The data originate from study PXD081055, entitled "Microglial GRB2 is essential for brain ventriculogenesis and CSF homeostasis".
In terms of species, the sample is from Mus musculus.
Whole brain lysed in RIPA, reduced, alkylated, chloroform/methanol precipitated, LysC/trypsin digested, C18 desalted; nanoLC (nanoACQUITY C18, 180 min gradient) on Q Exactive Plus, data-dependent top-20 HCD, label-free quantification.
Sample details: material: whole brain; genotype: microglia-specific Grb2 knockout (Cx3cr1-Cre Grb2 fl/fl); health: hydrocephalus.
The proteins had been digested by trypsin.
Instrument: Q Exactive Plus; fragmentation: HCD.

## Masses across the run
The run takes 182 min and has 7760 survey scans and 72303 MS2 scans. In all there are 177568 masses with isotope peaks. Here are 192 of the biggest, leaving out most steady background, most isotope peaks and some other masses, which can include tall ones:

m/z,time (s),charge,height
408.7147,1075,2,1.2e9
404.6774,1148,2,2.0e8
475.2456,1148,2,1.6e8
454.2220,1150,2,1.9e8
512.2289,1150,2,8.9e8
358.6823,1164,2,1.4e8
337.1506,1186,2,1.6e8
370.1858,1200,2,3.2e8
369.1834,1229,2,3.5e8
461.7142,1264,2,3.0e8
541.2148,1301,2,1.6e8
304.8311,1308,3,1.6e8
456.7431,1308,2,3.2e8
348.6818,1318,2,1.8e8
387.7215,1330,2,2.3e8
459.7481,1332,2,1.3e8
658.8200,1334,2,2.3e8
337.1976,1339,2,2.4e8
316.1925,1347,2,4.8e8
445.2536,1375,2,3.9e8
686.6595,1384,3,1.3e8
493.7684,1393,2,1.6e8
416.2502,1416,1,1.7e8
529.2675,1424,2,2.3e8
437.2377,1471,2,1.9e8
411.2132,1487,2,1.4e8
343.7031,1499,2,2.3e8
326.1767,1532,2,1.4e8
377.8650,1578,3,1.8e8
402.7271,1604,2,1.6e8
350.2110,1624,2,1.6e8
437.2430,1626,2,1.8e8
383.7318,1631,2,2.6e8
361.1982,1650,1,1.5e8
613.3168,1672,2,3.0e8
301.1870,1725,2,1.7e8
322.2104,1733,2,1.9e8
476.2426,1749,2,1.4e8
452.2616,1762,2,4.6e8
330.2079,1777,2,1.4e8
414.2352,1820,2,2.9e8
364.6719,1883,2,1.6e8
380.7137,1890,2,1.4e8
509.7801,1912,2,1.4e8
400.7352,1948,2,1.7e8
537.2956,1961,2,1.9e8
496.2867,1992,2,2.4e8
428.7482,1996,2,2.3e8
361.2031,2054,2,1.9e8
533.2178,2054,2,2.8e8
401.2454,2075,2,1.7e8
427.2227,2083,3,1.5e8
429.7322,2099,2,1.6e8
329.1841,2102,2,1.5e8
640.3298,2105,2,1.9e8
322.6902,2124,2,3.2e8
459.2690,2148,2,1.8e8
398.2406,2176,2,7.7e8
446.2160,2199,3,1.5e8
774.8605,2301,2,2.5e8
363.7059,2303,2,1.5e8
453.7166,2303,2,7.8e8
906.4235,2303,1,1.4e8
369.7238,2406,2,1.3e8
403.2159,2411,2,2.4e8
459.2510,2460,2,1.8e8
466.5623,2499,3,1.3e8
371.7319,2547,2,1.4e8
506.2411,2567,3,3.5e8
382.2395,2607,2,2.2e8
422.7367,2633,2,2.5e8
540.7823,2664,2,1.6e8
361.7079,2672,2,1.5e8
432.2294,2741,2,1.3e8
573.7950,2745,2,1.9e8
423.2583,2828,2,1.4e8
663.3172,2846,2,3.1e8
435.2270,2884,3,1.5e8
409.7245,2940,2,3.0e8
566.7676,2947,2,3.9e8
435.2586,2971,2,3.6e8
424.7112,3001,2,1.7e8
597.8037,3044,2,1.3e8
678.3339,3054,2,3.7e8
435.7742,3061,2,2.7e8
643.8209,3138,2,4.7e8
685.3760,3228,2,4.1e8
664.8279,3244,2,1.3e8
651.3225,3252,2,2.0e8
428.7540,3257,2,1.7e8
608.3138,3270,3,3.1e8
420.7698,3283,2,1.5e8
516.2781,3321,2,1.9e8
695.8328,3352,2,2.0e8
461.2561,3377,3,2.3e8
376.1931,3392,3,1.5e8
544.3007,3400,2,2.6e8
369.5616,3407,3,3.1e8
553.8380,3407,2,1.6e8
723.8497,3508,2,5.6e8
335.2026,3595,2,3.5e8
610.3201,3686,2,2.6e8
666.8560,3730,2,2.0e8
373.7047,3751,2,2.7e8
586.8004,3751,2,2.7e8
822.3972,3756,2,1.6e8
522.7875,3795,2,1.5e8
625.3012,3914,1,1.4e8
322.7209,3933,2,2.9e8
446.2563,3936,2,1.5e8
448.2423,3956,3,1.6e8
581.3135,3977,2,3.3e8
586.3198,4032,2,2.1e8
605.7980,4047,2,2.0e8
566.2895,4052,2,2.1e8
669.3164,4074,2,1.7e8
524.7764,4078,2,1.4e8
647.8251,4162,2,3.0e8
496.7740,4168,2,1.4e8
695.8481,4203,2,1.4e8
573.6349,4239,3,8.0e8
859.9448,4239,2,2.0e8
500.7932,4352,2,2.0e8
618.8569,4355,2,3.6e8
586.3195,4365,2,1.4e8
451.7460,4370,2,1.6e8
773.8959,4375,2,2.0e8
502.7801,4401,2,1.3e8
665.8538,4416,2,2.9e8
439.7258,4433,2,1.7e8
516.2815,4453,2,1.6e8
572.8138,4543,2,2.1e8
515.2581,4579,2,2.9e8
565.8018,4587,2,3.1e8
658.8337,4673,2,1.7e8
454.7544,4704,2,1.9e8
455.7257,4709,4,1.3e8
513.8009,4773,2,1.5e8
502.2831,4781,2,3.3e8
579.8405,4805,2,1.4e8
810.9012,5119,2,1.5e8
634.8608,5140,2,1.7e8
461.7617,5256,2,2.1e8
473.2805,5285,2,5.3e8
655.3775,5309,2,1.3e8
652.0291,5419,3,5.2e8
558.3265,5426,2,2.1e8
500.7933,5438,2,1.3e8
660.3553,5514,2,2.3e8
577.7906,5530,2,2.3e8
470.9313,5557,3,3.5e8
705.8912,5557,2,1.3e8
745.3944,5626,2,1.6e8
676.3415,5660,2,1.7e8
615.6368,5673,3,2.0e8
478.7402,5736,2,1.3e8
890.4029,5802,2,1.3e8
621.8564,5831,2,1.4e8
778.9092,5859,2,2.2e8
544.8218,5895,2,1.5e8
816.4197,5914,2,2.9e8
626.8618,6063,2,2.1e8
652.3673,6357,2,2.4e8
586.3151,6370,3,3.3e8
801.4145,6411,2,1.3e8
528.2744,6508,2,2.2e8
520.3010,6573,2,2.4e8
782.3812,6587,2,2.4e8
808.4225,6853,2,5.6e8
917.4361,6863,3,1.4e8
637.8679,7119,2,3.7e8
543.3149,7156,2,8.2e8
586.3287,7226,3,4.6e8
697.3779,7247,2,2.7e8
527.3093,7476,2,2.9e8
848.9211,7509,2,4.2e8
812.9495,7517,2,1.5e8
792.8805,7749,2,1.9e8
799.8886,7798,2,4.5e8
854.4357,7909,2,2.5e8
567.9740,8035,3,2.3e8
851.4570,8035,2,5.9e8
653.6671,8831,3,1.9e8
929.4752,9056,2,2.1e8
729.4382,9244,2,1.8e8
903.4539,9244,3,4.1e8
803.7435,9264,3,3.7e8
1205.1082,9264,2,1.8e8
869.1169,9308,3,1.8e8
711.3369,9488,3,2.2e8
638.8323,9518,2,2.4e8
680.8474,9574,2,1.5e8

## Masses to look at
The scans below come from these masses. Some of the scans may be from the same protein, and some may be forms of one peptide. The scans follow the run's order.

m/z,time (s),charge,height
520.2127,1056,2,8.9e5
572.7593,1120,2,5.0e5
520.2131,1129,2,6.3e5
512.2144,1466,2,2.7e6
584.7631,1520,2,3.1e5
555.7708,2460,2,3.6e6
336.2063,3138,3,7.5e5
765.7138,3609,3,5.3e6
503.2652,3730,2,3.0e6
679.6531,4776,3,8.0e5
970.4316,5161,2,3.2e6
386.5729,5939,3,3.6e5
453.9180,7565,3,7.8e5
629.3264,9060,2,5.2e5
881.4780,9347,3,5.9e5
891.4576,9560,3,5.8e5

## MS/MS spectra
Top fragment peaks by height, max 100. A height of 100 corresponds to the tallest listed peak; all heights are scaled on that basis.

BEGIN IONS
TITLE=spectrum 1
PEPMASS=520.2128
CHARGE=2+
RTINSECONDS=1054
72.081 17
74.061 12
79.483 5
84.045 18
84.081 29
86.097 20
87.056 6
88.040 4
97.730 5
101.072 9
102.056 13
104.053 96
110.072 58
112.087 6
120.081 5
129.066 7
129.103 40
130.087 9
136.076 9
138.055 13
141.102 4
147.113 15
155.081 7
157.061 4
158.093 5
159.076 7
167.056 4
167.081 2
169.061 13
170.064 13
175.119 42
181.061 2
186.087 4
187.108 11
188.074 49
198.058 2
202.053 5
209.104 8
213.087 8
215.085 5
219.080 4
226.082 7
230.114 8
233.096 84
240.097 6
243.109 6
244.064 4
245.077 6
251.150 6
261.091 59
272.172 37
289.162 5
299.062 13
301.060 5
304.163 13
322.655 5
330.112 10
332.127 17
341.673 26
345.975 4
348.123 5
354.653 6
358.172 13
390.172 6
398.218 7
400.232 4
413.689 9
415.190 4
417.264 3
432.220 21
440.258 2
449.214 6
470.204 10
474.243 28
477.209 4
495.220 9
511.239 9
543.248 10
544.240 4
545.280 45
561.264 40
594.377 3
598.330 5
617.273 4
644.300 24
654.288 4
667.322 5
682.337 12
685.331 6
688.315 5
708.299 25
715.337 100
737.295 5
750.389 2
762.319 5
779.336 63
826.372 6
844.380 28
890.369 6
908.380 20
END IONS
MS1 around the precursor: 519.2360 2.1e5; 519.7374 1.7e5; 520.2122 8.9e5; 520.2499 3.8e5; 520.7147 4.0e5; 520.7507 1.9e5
Best match: MEAM[+15.9949]EQER
Chance of being right: 0.99
From: Rabphilin-3A (Rph3a, P47708)
What each peak is:
mz,ion
84.045,Imm-E-H2O
101.072,Imm-Q
102.056,Imm-E
104.053,Imm-M
112.087,Imm-R-NH3
158.093,y1-NH3
175.119,y1
233.096,a2
261.091,b2
304.163,y2
322.655,y5-CH4SO^2+
330.112,internal EAM[+15.9949]-H2O
332.127,b3
348.123,internal EAM[+15.9949]
354.653,y5^2+
358.172,y6-CH4SO^2+
390.172,y6^2+
415.190,y3-NH3
432.220,y3
543.248,y4-H2O
544.240,y4-NH3
561.264,y4
644.300,y5-CH4SO
708.299,y5
715.337,y6-CH4SO
779.336,y6
844.380,y7-CH4SO
890.369,y7-H2O
908.380,y7

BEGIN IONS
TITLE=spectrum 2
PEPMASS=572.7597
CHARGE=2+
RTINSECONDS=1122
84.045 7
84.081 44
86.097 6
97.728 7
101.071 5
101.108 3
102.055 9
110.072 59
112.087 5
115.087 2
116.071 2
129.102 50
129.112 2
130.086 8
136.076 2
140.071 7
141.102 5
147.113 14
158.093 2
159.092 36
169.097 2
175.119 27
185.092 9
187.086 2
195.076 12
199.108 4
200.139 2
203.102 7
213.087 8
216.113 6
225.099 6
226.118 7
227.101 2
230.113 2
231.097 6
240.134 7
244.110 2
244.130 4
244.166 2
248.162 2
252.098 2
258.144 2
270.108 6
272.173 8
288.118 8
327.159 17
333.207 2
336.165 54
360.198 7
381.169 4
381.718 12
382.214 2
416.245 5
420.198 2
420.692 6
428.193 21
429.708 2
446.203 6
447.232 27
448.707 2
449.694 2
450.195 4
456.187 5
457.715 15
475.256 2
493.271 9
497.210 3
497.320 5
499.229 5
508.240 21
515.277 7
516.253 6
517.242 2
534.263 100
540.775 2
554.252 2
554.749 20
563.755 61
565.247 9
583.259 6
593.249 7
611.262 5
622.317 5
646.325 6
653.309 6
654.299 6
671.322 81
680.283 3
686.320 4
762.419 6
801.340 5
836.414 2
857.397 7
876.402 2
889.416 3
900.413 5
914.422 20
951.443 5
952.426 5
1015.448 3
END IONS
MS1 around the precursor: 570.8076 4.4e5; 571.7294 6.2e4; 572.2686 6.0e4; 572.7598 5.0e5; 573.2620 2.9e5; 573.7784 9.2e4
Best match: ETGWHSSGQR
Chance of being right: 0.99
From: Isoform 2 of Synaptoporin (Synpr, Q8BGN8-2) (or a close relative)
What each peak is:
mz,ion
84.045,Imm-E-H2O
101.071,Imm-Q
102.055,a1
110.072,Imm-H
112.087,Imm-R-NH3
129.112,Imm-R
158.093,y1-NH3
159.092,Imm-W
175.119,y1
203.102,a2
213.087,b2-H2O
216.113,internal GW-CO
225.099,internal HS
231.097,b2
244.110,internal GW
270.108,b3-H2O
288.118,b3
327.159,y6-H2O^2+
336.165,y6^2+
360.198,y3
381.169,internal GWH
420.198,y7-H2O^2+
420.692,y7-NH3^2+
447.232,y4
448.707,y8-H2O^2+
456.187,b4-H2O
457.715,y8^2+
499.229,y9-H2O^2+
508.240,y9^2+
516.253,y5-H2O
517.242,y5-NH3
534.263,y5
563.755,precursor-H2O^2+
583.259,a5
593.249,b5-H2O
611.262,b5
653.309,y6-H2O
654.299,y6-NH3
671.322,y6
680.283,b6-H2O
857.397,y7
914.422,y8

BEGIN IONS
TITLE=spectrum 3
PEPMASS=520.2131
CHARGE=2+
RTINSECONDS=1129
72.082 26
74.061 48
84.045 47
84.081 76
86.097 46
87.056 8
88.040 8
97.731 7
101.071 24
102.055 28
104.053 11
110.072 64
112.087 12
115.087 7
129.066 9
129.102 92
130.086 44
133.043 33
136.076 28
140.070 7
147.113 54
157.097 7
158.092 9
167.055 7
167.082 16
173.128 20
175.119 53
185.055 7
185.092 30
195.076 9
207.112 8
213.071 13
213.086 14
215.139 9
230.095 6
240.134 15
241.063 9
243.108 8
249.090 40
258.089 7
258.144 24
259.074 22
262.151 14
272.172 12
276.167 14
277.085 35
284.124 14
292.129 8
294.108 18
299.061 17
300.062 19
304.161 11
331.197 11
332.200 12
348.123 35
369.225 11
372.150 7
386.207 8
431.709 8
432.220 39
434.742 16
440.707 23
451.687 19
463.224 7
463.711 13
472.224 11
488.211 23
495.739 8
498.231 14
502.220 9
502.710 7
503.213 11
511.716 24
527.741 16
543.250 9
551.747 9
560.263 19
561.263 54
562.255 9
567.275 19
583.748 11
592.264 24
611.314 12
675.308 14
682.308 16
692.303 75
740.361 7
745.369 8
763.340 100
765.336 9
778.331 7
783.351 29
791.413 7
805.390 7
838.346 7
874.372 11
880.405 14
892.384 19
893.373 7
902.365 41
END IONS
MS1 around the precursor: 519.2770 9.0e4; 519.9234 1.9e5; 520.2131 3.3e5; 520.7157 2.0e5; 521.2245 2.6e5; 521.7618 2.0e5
Same precursor as scan 1. A modification may sit on another residue here, which would move the fragments between the two sites. Shared peaks include that scan's y1, y2, y3 and y4.
Best match: M[+15.9949]EAMEQER
Chance of being right: 0.99
From: Rabphilin-3A (Rph3a, P47708)
What each peak is:
mz,ion
84.045,Imm-E-H2O
101.071,Imm-Q
102.055,Imm-E
104.053,Imm-M
112.087,Imm-R-NH3
158.092,y1-NH3
175.119,y1
213.086,b2-CH4SO
249.090,a2
259.074,b2-H2O
277.085,b2
284.124,b3-CH4SO
304.161,y2
348.123,b3
432.220,y3
488.211,precursor-CH4SO^2+
543.250,y4-H2O
561.263,y4
692.303,y5
763.340,y6
874.372,y7-H2O
892.384,y7

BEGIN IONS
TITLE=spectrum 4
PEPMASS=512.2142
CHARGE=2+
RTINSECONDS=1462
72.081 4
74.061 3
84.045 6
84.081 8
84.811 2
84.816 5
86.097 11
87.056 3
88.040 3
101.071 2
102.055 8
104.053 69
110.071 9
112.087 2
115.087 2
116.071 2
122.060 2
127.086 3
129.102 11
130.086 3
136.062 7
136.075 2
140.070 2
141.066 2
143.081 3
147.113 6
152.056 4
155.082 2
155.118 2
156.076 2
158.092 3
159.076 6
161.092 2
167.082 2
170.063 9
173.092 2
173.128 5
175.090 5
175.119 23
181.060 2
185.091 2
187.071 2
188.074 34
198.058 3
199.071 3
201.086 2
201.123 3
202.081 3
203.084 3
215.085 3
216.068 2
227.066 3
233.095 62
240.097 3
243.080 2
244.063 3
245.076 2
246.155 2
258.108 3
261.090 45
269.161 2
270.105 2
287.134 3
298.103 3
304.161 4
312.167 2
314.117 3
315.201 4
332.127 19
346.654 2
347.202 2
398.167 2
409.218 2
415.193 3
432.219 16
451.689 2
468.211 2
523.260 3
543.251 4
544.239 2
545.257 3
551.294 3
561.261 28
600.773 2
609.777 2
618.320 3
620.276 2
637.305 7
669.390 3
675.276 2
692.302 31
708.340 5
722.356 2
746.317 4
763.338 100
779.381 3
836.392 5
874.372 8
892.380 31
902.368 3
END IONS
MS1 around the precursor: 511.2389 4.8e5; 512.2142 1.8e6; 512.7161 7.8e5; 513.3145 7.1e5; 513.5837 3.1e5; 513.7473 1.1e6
Relative to scan 1, the neutral mass is about 16.00 Da lighter. Shared peaks include that scan's b2, b3, y1, y2, y3 and y4. Moved by the same mass, divided by the ion's charge: that scan's y5 to 692.302, y5^2+ to 346.654, y6 to 763.338, y7 to 892.380.
Best match: MEAMEQER
Chance of being right: 0.99
From: Rabphilin-3A (Rph3a, P47708)
What each peak is:
mz,ion
84.045,Imm-E-H2O
101.071,Imm-Q
102.055,Imm-E
104.053,Imm-M
112.087,Imm-R-NH3
158.092,y1-NH3
173.092,internal EA-CO
175.090,internal AM-CO
175.119,y1
201.086,internal EA
203.084,internal AM
233.095,a2
240.097,internal EQ-H2O
243.080,b2-H2O
258.108,internal EQ
261.090,b2
287.134,y2-NH3
304.161,y2
314.117,b3-H2O
332.127,b3
346.654,y5^2+
415.193,y3-NH3
432.219,y3
543.251,y4-H2O
544.239,y4-NH3
561.261,y4
675.276,y5-NH3
692.302,y5
746.317,y6-NH3
763.338,y6
874.372,y7-H2O
892.380,y7
Another precursor seems to contribute: EDAANNYAR/2 at m/z 512.23, with b2 245.076, y2 246.155, y3 409.218, y4 523.260, y5 637.305, y6 708.340, y7 779.381

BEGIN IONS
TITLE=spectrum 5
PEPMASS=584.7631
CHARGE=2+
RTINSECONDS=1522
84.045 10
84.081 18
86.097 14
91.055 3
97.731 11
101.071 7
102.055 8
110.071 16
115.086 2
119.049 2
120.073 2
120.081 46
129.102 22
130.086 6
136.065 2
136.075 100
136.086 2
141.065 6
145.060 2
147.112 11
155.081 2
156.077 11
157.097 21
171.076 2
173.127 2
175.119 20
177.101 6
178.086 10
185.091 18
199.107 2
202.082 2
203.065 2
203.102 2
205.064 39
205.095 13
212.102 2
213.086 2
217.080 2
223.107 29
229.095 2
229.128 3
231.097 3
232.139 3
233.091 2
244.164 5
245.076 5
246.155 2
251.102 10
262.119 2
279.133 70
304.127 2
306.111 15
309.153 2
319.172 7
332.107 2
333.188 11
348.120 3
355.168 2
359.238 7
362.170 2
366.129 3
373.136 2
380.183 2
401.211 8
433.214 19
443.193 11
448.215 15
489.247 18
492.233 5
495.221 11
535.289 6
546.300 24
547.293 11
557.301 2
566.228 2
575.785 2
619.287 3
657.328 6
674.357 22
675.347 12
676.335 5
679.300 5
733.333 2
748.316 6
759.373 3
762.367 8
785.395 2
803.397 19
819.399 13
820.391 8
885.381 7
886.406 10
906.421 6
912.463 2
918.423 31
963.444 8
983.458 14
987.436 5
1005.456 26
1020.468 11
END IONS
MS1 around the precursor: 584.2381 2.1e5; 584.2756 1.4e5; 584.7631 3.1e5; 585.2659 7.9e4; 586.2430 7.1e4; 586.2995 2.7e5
Best match: YSDEQLNSGR
Chance of being right: 0.99
From: Adenomatous polyposis coli protein (Apc, Q61315)
What each peak is:
mz,ion
84.045,Imm-E-H2O
86.097,Imm-L/I
101.071,Imm-Q
102.055,Imm-E
136.075,Imm-Y
175.119,y1
223.107,a2
232.139,y2
233.091,b2-H2O
251.102,b2
319.172,y3
332.107,internal SDE
348.120,b3-H2O
366.129,b3
373.136,internal DEQ
433.214,y4
546.300,y5
657.328,y6-NH3
674.357,y6
785.395,y7-H2O
803.397,y7
918.423,y8
1005.456,y9
Another precursor seems to contribute: FGGSGSQVDSAR/2 at m/z 584.27, with b2 205.095, y2 246.155, b3 262.119, y3 333.188, y4 448.215, y8 819.399, y9 906.421, y10 963.444, y11 1020.468

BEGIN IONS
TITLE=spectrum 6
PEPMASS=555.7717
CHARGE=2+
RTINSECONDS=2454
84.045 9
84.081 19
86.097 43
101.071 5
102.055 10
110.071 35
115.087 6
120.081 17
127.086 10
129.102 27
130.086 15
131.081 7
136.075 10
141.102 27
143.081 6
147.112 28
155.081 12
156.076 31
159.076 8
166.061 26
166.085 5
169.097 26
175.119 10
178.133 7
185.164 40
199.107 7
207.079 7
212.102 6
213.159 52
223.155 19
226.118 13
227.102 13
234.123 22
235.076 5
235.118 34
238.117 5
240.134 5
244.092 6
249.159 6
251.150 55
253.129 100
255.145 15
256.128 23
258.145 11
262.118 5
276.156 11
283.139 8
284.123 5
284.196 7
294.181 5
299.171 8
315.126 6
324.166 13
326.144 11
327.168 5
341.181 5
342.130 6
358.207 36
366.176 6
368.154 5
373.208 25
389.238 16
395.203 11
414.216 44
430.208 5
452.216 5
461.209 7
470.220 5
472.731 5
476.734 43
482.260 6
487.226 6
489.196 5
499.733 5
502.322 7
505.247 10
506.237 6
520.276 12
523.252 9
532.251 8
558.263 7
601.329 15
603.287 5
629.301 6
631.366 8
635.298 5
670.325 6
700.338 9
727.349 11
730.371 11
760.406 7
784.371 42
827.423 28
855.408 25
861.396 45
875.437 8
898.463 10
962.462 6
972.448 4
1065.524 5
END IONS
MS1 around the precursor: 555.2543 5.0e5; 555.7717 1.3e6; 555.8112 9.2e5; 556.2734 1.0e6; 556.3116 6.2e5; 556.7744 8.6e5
Best match: TGPAGGFQAAPH
Chance of being right: 0.99
From: Rabphilin-3A (Rph3a, P47708)
What each peak is:
mz,ion
84.045,Imm-Q-NH3
101.071,Imm-Q
110.071,Imm-H
120.081,Imm-F
131.081,a2
156.076,y1
159.076,b2
226.118,internal GPA
235.118,y2-H2O
238.117,b3-H2O
240.134,internal AAP
253.129,y2
256.128,b3
262.118,internal GGF
283.139,internal GPAG
299.171,a4
324.166,y3
327.168,b4
366.176,b5-H2O
395.203,y4
430.208,internal PAGGF
476.734,y10^2+
505.247,y11^2+
506.237,y5-NH3
558.263,internal PAGGFQ
670.325,y6
727.349,y7
784.371,y8
855.408,y9

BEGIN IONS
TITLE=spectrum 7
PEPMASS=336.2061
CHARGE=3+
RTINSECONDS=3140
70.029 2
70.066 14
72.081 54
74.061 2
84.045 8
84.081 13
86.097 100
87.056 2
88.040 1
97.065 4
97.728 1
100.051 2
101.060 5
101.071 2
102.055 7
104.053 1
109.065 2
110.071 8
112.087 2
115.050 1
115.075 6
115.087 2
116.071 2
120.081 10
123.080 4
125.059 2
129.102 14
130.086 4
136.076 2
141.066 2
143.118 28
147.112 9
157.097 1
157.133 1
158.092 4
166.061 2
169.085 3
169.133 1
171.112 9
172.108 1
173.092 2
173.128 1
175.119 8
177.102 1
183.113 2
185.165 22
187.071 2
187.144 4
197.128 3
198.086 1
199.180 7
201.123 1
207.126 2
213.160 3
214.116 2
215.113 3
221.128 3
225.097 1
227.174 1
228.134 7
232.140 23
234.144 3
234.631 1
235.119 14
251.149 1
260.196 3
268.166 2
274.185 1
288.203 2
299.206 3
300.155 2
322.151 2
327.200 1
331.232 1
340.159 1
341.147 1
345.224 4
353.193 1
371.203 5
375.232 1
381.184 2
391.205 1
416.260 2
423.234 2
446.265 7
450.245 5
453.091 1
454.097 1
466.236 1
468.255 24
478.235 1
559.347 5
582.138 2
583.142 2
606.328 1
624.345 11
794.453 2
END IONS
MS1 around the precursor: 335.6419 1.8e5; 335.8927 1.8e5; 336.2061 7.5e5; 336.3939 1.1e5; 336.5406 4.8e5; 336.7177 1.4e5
Best match: VIGLGVPHSK
Chance of being right: 0.99
From: Mitochondrial outer membrane protein SLC25A46 (Slc25a46, Q9CQS4)
What each peak is:
mz,ion
70.066,Imm-P
72.081,Imm-V
74.061,y1^2+
84.081,Imm-K-NH3
86.097,Imm-L/I
110.071,Imm-H
129.102,y1-H2O
130.086,y1-NH3
143.118,internal IG-CO
147.112,y1
157.097,internal GV
169.133,internal VP-CO
171.112,internal IG
177.102,y3-H2O^2+
185.165,a2
197.128,internal VP
213.160,b2
225.097,internal HS
228.134,internal GLG
234.144,y2
234.631,y4^2+
235.119,internal PH
322.151,internal PHS
327.200,internal GLGV
353.193,y3-H2O
371.203,y3
391.205,internal GVPH
450.245,y4-H2O
468.255,y4
624.345,y6
794.453,y8

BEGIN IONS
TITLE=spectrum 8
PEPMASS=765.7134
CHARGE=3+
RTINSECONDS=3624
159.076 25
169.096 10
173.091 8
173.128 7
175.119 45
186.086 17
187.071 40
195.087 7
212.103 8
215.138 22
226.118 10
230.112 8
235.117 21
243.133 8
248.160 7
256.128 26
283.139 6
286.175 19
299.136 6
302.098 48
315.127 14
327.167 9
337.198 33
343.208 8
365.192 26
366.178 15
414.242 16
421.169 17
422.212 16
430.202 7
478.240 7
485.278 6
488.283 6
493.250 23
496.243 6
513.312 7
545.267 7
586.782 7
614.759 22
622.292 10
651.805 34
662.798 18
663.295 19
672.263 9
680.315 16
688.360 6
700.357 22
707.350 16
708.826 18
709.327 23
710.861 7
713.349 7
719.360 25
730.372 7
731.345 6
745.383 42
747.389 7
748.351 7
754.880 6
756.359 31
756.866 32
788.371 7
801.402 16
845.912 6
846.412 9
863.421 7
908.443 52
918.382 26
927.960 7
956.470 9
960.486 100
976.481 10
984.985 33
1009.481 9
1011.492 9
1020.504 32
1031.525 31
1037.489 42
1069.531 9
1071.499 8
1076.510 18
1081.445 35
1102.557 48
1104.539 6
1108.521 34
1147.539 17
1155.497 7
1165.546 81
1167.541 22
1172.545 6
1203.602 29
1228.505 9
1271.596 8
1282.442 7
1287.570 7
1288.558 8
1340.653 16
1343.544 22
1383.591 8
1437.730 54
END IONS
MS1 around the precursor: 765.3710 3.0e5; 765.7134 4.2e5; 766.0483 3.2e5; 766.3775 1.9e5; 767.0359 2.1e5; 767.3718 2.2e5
Relative to scan 6, this peptide measures about 1184.59 Da heavier. Shared peaks include that scan's b2, b3 and b4. Moved by the same mass: scan 6's y1 to 1340.653 (y13 here), y2 to 1437.730 (y14 here).
Best match: TGPAGGFQAAPHTAAPYSQAAPAR
Chance of being right: 0.99
From: Rabphilin-3A (Rph3a, P47708)
What each peak is:
mz,ion
159.076,b2
175.119,y1
186.086,internal AGG
226.118,internal GPA
256.128,b3
283.139,internal GPAG
327.167,b4
343.208,y3
366.178,b5-H2O
414.242,y4
478.240,internal PHTAA
485.278,y5
700.357,y7
710.861,y14-NH3^2+
719.360,y14^2+
754.880,y15^2+
845.912,y17-NH3^2+
846.412,y8-NH3
863.421,y8
927.960,y18^2+
956.470,y19^2+
960.486,y9
976.481,y20-NH3^2+
984.985,y20^2+
1011.492,y21-H2O^2+
1020.504,y21^2+
1031.525,y10
1102.557,y11
1203.602,y12
1340.653,y13
1437.730,y14

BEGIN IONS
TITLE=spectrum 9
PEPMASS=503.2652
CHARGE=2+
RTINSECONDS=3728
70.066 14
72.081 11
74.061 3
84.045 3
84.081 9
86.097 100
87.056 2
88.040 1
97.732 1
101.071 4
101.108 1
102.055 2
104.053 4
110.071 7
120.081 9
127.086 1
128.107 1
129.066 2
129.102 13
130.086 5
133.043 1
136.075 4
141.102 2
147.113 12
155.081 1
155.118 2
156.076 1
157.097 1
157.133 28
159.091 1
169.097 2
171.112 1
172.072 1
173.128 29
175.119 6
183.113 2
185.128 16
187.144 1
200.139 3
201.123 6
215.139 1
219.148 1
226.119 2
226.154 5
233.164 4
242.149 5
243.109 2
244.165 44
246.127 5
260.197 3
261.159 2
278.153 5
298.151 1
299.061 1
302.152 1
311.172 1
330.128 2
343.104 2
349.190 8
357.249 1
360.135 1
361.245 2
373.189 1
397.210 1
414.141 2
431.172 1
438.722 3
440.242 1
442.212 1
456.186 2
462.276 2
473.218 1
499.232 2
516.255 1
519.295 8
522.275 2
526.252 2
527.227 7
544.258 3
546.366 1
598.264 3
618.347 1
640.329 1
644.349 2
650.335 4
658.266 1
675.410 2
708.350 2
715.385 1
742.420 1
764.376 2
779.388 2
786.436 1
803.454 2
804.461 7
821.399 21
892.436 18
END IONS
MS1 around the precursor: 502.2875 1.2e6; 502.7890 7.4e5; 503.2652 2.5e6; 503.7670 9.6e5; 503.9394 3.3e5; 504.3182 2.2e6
Best match: IAGNMGLAMK
Chance of being right: 0.99
From: Sterol carrier protein 2 (Scp2, P32020)
What each peak is:
mz,ion
84.081,Imm-K-NH3
86.097,Imm-L/I
87.056,Imm-N
101.071,internal AG-CO
101.108,Imm-K
104.053,Imm-M
129.066,internal AG
129.102,y1-H2O
130.086,y1-NH3
147.113,y1
157.133,a2
171.112,internal GL
172.072,internal GN
185.128,b2
242.149,b3
243.109,internal AGN
278.153,y2
302.152,internal MGL
349.190,y3
360.135,internal GNMG
373.189,internal MGLA
462.276,y4
516.255,a6
519.295,y5
527.227,b6-NH3
544.258,b6
650.335,y6
764.376,y7
821.399,y8
892.436,y9

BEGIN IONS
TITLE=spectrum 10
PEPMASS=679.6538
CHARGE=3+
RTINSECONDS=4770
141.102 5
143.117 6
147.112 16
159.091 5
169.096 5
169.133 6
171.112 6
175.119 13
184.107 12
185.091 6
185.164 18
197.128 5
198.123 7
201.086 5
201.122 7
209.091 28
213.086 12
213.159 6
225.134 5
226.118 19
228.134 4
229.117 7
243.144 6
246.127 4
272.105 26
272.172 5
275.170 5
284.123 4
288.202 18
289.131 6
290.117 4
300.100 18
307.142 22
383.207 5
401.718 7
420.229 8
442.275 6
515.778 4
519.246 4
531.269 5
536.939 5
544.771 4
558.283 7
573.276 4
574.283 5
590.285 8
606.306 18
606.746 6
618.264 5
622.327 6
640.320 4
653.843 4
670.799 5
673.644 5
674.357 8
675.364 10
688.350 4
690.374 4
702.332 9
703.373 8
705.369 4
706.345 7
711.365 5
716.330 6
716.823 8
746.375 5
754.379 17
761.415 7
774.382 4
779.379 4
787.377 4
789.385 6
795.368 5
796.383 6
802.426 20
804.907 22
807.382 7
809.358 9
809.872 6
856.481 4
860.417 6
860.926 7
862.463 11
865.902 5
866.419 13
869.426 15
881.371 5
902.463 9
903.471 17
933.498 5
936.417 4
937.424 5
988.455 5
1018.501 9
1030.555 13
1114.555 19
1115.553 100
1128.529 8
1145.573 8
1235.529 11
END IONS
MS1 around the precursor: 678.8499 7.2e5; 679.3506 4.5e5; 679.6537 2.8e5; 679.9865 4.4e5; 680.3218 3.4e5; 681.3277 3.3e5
Best match: C[+39.9949]GVETSNNRPHPVWLC[+57.0215]K
Chance of being right: 0.70
From: Rabphilin-3A (Rph3a, P47708), if the peptide is right
What each peak is:
mz,ion
147.112,y1
159.091,Imm-W
272.105,a3
289.131,y2-H2O
290.117,y2-NH3
300.100,b3
307.142,y2
383.207,internal PVW
401.718,y6^2+
420.229,y3
606.306,y4
618.264,b11^2+
653.843,y10^2+
673.644,precursor-H2O^3+
688.350,y5-NH3
705.369,y5
716.330,b13^2+
754.379,y12^2+
796.383,y13-NH3^2+
802.426,y6
804.907,y13^2+
809.358,b14^2+
860.417,y14-H2O^2+
860.926,y14-NH3^2+
865.902,b15^2+
869.426,y14^2+
937.424,b16-NH3^2+
1235.529,b11

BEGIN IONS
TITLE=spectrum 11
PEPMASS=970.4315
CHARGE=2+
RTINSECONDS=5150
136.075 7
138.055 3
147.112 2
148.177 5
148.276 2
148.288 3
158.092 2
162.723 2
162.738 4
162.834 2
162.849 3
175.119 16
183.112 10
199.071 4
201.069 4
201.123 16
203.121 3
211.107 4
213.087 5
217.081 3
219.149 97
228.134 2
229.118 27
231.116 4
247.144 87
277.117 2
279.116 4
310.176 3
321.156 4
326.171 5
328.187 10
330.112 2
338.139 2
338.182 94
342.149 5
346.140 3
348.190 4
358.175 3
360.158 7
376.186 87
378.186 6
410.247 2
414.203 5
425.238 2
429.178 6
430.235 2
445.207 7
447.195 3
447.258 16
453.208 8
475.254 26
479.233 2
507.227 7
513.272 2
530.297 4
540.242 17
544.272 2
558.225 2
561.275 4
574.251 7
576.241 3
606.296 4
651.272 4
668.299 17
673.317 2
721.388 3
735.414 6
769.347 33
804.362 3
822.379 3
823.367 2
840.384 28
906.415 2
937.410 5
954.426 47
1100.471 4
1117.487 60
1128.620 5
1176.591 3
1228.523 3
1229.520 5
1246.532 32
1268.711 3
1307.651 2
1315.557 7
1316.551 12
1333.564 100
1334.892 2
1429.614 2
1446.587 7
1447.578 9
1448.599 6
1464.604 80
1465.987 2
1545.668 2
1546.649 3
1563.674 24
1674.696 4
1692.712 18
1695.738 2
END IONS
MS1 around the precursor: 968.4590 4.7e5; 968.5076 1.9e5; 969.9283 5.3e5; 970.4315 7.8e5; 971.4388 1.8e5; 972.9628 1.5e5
Best match: unidentified
Seems to contain ions of: FVEVMSEYNATQSDYR/2 at m/z 969.93, with y1 175.119, b2 247.144, y2 338.182, b3 376.186, y3 453.208, b4 475.254, y4 540.242, b5 606.296, y5 668.299, y6 769.347, y7 840.384, y8 954.426, y9 1117.487, y10 1246.532, y11 1333.564, y12 1464.604, y13 1563.674, y14 1692.712

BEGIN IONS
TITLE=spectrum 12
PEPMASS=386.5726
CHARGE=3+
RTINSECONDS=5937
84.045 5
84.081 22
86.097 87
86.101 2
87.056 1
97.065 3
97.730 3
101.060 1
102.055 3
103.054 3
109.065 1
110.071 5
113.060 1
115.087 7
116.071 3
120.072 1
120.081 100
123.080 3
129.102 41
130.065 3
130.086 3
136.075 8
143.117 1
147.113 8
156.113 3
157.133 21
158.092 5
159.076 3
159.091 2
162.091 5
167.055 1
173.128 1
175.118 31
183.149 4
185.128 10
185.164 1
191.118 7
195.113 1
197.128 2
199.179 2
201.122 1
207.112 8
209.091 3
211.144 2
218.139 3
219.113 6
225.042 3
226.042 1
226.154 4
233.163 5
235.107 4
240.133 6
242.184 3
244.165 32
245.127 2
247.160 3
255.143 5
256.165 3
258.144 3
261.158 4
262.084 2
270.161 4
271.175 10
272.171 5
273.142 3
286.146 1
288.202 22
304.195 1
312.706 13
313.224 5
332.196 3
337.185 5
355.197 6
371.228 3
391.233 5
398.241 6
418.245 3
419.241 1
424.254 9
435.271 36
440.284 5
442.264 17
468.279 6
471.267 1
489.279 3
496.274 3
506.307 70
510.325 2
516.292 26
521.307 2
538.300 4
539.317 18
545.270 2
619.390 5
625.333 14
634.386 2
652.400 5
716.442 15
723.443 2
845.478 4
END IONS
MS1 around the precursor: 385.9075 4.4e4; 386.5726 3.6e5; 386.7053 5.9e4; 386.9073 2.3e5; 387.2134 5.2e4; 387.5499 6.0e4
Best match: ALKEPLAFLR
Chance of being right: 0.99
From: Isoform 2 of Synaptoporin (Synpr, Q8BGN8-2)
What each peak is:
mz,ion
84.045,Imm-E-H2O
84.081,Imm-K-NH3
86.097,Imm-L/I
102.055,Imm-E
120.081,Imm-F
157.133,a2
158.092,y1-NH3
175.118,y1
183.149,internal PL-CO
185.128,b2
191.118,internal AF-CO
211.144,internal PL
218.139,y3^2+
219.113,internal AF
240.133,internal KE-H2O
242.184,internal LK
258.144,internal KE
261.158,b5-H2O^2+
270.161,b5^2+
271.175,y2-NH3
288.202,y2
313.224,b3
332.196,internal LAF
337.185,internal KEP-H2O
355.197,internal KEP
371.228,internal LKE
418.245,y3-NH3
424.254,b4-H2O
435.271,y3
442.264,b4
468.279,internal LKEP
489.279,y4-NH3
506.307,y4
521.307,b5-H2O
539.317,b5
619.390,y5
634.386,b6-H2O
652.400,b6
716.442,y6
723.443,b7
845.478,y7

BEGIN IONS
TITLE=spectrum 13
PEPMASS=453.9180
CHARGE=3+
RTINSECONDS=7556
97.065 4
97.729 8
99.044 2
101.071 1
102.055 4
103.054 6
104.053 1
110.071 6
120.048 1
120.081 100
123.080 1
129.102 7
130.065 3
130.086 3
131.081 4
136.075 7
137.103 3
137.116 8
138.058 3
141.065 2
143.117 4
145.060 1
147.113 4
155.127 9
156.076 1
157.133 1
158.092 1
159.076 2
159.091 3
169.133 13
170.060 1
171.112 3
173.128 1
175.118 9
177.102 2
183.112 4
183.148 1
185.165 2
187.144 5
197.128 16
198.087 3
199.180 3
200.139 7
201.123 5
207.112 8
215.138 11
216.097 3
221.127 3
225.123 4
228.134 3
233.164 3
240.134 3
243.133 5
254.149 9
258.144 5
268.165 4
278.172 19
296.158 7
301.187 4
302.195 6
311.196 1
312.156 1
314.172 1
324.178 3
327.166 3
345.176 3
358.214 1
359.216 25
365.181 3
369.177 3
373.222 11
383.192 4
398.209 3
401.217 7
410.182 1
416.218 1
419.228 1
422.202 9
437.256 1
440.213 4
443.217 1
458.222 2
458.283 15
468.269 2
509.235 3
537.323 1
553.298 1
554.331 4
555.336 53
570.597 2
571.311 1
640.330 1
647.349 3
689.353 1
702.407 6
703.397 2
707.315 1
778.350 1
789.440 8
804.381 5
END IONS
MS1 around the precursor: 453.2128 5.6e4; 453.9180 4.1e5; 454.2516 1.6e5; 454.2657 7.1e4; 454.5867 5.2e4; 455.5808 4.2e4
Best match: no peptide assigned

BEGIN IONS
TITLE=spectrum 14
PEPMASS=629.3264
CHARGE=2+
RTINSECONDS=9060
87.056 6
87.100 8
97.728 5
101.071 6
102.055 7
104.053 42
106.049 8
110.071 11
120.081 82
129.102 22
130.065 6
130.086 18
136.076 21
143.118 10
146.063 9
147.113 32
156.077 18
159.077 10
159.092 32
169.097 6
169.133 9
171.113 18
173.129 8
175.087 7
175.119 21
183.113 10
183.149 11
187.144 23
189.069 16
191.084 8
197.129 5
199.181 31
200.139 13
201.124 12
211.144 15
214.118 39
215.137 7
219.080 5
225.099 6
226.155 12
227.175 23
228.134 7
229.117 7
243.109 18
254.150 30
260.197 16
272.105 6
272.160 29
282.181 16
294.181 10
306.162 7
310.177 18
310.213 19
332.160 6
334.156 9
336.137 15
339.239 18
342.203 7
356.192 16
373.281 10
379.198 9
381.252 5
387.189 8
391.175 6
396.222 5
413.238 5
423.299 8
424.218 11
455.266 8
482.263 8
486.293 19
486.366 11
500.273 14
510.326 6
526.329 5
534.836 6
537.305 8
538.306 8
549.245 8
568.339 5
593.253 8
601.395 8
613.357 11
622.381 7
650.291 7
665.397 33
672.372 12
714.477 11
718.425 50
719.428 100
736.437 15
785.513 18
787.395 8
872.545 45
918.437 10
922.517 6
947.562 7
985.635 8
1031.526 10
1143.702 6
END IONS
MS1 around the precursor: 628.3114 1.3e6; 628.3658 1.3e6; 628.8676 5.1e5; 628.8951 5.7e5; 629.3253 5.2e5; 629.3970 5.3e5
Best match: MGFWAPLVLSH
Chance of being right: 0.99
From: Charged multivesicular body protein 7 (Chmp7, Q8R1T1)
What each peak is:
mz,ion
104.053,Imm-M
110.071,Imm-H
120.081,Imm-F
156.077,y1
159.092,Imm-W
189.069,b2
225.099,y2-H2O
243.109,y2
282.181,internal APL
310.213,internal PLV
336.137,b3
356.192,y3
381.252,internal APLV
391.175,internal GFW
423.299,internal PLVL
455.266,y4
510.326,internal PLVLS
568.339,y5
593.253,b5
665.397,y6
718.425,y7-H2O
736.437,y7
922.517,y8

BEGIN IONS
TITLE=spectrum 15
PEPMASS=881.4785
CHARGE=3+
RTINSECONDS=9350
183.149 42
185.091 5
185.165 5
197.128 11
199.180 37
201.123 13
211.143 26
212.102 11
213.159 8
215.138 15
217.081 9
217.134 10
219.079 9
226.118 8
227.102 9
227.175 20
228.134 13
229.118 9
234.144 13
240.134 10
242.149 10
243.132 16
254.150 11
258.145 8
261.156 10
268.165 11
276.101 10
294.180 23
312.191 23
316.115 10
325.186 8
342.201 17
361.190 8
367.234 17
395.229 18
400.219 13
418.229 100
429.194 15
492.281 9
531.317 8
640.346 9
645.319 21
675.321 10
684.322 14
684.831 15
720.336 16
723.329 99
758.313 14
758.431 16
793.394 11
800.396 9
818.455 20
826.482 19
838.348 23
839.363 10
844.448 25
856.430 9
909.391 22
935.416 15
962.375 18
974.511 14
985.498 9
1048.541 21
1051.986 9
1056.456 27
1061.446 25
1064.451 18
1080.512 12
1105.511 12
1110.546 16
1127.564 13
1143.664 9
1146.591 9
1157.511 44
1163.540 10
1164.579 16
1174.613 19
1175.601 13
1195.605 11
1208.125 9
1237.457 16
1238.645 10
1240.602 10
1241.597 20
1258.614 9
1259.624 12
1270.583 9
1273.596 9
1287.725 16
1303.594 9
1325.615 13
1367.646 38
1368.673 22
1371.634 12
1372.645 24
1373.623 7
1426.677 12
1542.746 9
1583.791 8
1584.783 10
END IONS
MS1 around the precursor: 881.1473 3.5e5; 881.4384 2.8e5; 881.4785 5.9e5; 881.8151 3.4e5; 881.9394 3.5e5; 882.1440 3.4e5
Best match: ILDAELEAELEKLSLSEGGLIPSSK at M+1
Chance of being right: 0.90
From: Charged multivesicular body protein 7 (Chmp7, Q8R1T1)
What each peak is:
mz,ion
199.180,a2
227.175,b2
234.144,y2
342.201,b3
395.229,b4-H2O
400.219,y4-H2O
418.229,y4
531.317,y5
758.431,y8
974.511,y10
1174.613,y12
1208.125,y23^2+
1287.725,y13

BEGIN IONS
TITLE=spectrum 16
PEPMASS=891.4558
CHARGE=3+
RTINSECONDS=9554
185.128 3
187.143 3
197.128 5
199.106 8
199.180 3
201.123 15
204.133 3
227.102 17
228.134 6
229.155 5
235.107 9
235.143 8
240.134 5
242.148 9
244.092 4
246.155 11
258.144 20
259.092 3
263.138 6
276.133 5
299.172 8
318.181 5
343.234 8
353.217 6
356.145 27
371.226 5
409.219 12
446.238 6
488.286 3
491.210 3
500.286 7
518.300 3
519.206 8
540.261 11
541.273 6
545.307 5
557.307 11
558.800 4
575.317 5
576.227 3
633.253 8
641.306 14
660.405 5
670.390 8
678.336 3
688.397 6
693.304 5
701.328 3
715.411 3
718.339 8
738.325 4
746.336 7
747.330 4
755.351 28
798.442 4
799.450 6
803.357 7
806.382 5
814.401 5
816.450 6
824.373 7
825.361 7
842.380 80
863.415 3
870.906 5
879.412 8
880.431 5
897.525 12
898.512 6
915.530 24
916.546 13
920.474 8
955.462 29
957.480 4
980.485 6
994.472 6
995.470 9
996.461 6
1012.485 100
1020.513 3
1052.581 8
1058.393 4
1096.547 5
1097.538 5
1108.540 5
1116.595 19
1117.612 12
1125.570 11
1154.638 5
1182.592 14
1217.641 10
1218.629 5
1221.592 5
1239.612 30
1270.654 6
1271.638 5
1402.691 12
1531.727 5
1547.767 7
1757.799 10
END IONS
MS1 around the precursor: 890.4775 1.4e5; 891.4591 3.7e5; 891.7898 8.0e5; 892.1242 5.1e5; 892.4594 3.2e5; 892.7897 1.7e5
Best match: SLGLFGIQVPEEYGGLGLSNTMYAR
Chance of being right: 0.99
From: Complex I assembly factor ACAD9, mitochondrial (Acad9, Q8JZN5)
What each peak is:
mz,ion
197.128,internal VP
199.106,internal PE-CO
201.123,b2
227.102,internal PE
228.134,internal QV
235.107,internal YA
240.134,b3-H2O
242.148,internal IQ
246.155,y2
258.144,b3
259.092,internal EE
299.172,internal GIQ
318.181,internal GLF
343.234,a4
353.217,b4-H2O
356.145,internal PEE
371.226,b4
409.219,y3
446.238,internal FGIQ
500.286,b5-H2O
518.300,b5
519.206,internal PEEY
540.261,y4
557.307,b6-H2O
575.317,b6
576.227,internal PEEYG
633.253,internal PEEYGG
641.306,y5
660.405,a7
670.390,b7-H2O
688.397,b7
738.325,y6-NH3
755.351,y6
798.442,b8-H2O
816.450,b8
824.373,y7-H2O
825.361,y7-NH3
842.380,y7
870.906,y16-NH3^2+
879.412,y16^2+
897.525,b9-H2O
898.512,b9-NH3
915.530,b9
955.462,y8
994.472,y9-H2O
995.470,y9-NH3
1012.485,y9
1108.540,y10-NH3
1125.570,y10
1182.592,y11
1221.592,y12-H2O
1239.612,y12
1270.654,b12
1402.691,y13
1531.727,y14
1547.767,b15
1757.799,y16

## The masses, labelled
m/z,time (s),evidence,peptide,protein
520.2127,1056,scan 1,MEAM[+15.9949]EQER,Rph3a
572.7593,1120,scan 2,ETGWHSSGQR,Synpr (or a close relative)
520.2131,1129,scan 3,M[+15.9949]EAMEQER,Rph3a
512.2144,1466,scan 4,MEAMEQER,Rph3a
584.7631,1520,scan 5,YSDEQLNSGR,Apc
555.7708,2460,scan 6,TGPAGGFQAAPH,Rph3a
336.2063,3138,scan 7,VIGLGVPHSK,Slc25a46
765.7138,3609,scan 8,TGPAGGFQAAPHTAAPYSQAAPAR,Rph3a
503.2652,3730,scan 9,IAGNMGLAMK,Scp2
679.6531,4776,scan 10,C[+39.9949]GVETSNNRPHPVWLC[+57.0215]K (uncertain),"Rph3a, if the peptide is right"
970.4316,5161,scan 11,unknown,-
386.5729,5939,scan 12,ALKEPLAFLR,Synpr
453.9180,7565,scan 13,unknown,-
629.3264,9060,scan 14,MGFWAPLVLSH,Chmp7
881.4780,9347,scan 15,ILDAELEAELEKLSLSEGGLIPSSK at M+1,Chmp7
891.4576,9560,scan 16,SLGLFGIQVPEEYGGLGLSNTMYAR,Acad9

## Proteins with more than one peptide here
- Scans 1, 3, 4, 6 and 8: 3 peptides of Rabphilin-3A (Rph3a, P47708). These scans cover residues 64-71 and 334-357 of its 681 residues. Scan 10 may belong here too.
- Scans 2 and 12: 2 peptides of Isoform 2 of Synaptoporin (Synpr, Q8BGN8-2). These scans cover residues 15-24 and 220-229 of its 285 residues. 1 of the peptides could also come from a close relative.
- Scans 14 and 15: 2 peptides of Charged multivesicular body protein 7 (Chmp7, Q8R1T1). These scans cover residues 53-63 and 417-441 of its 451 residues.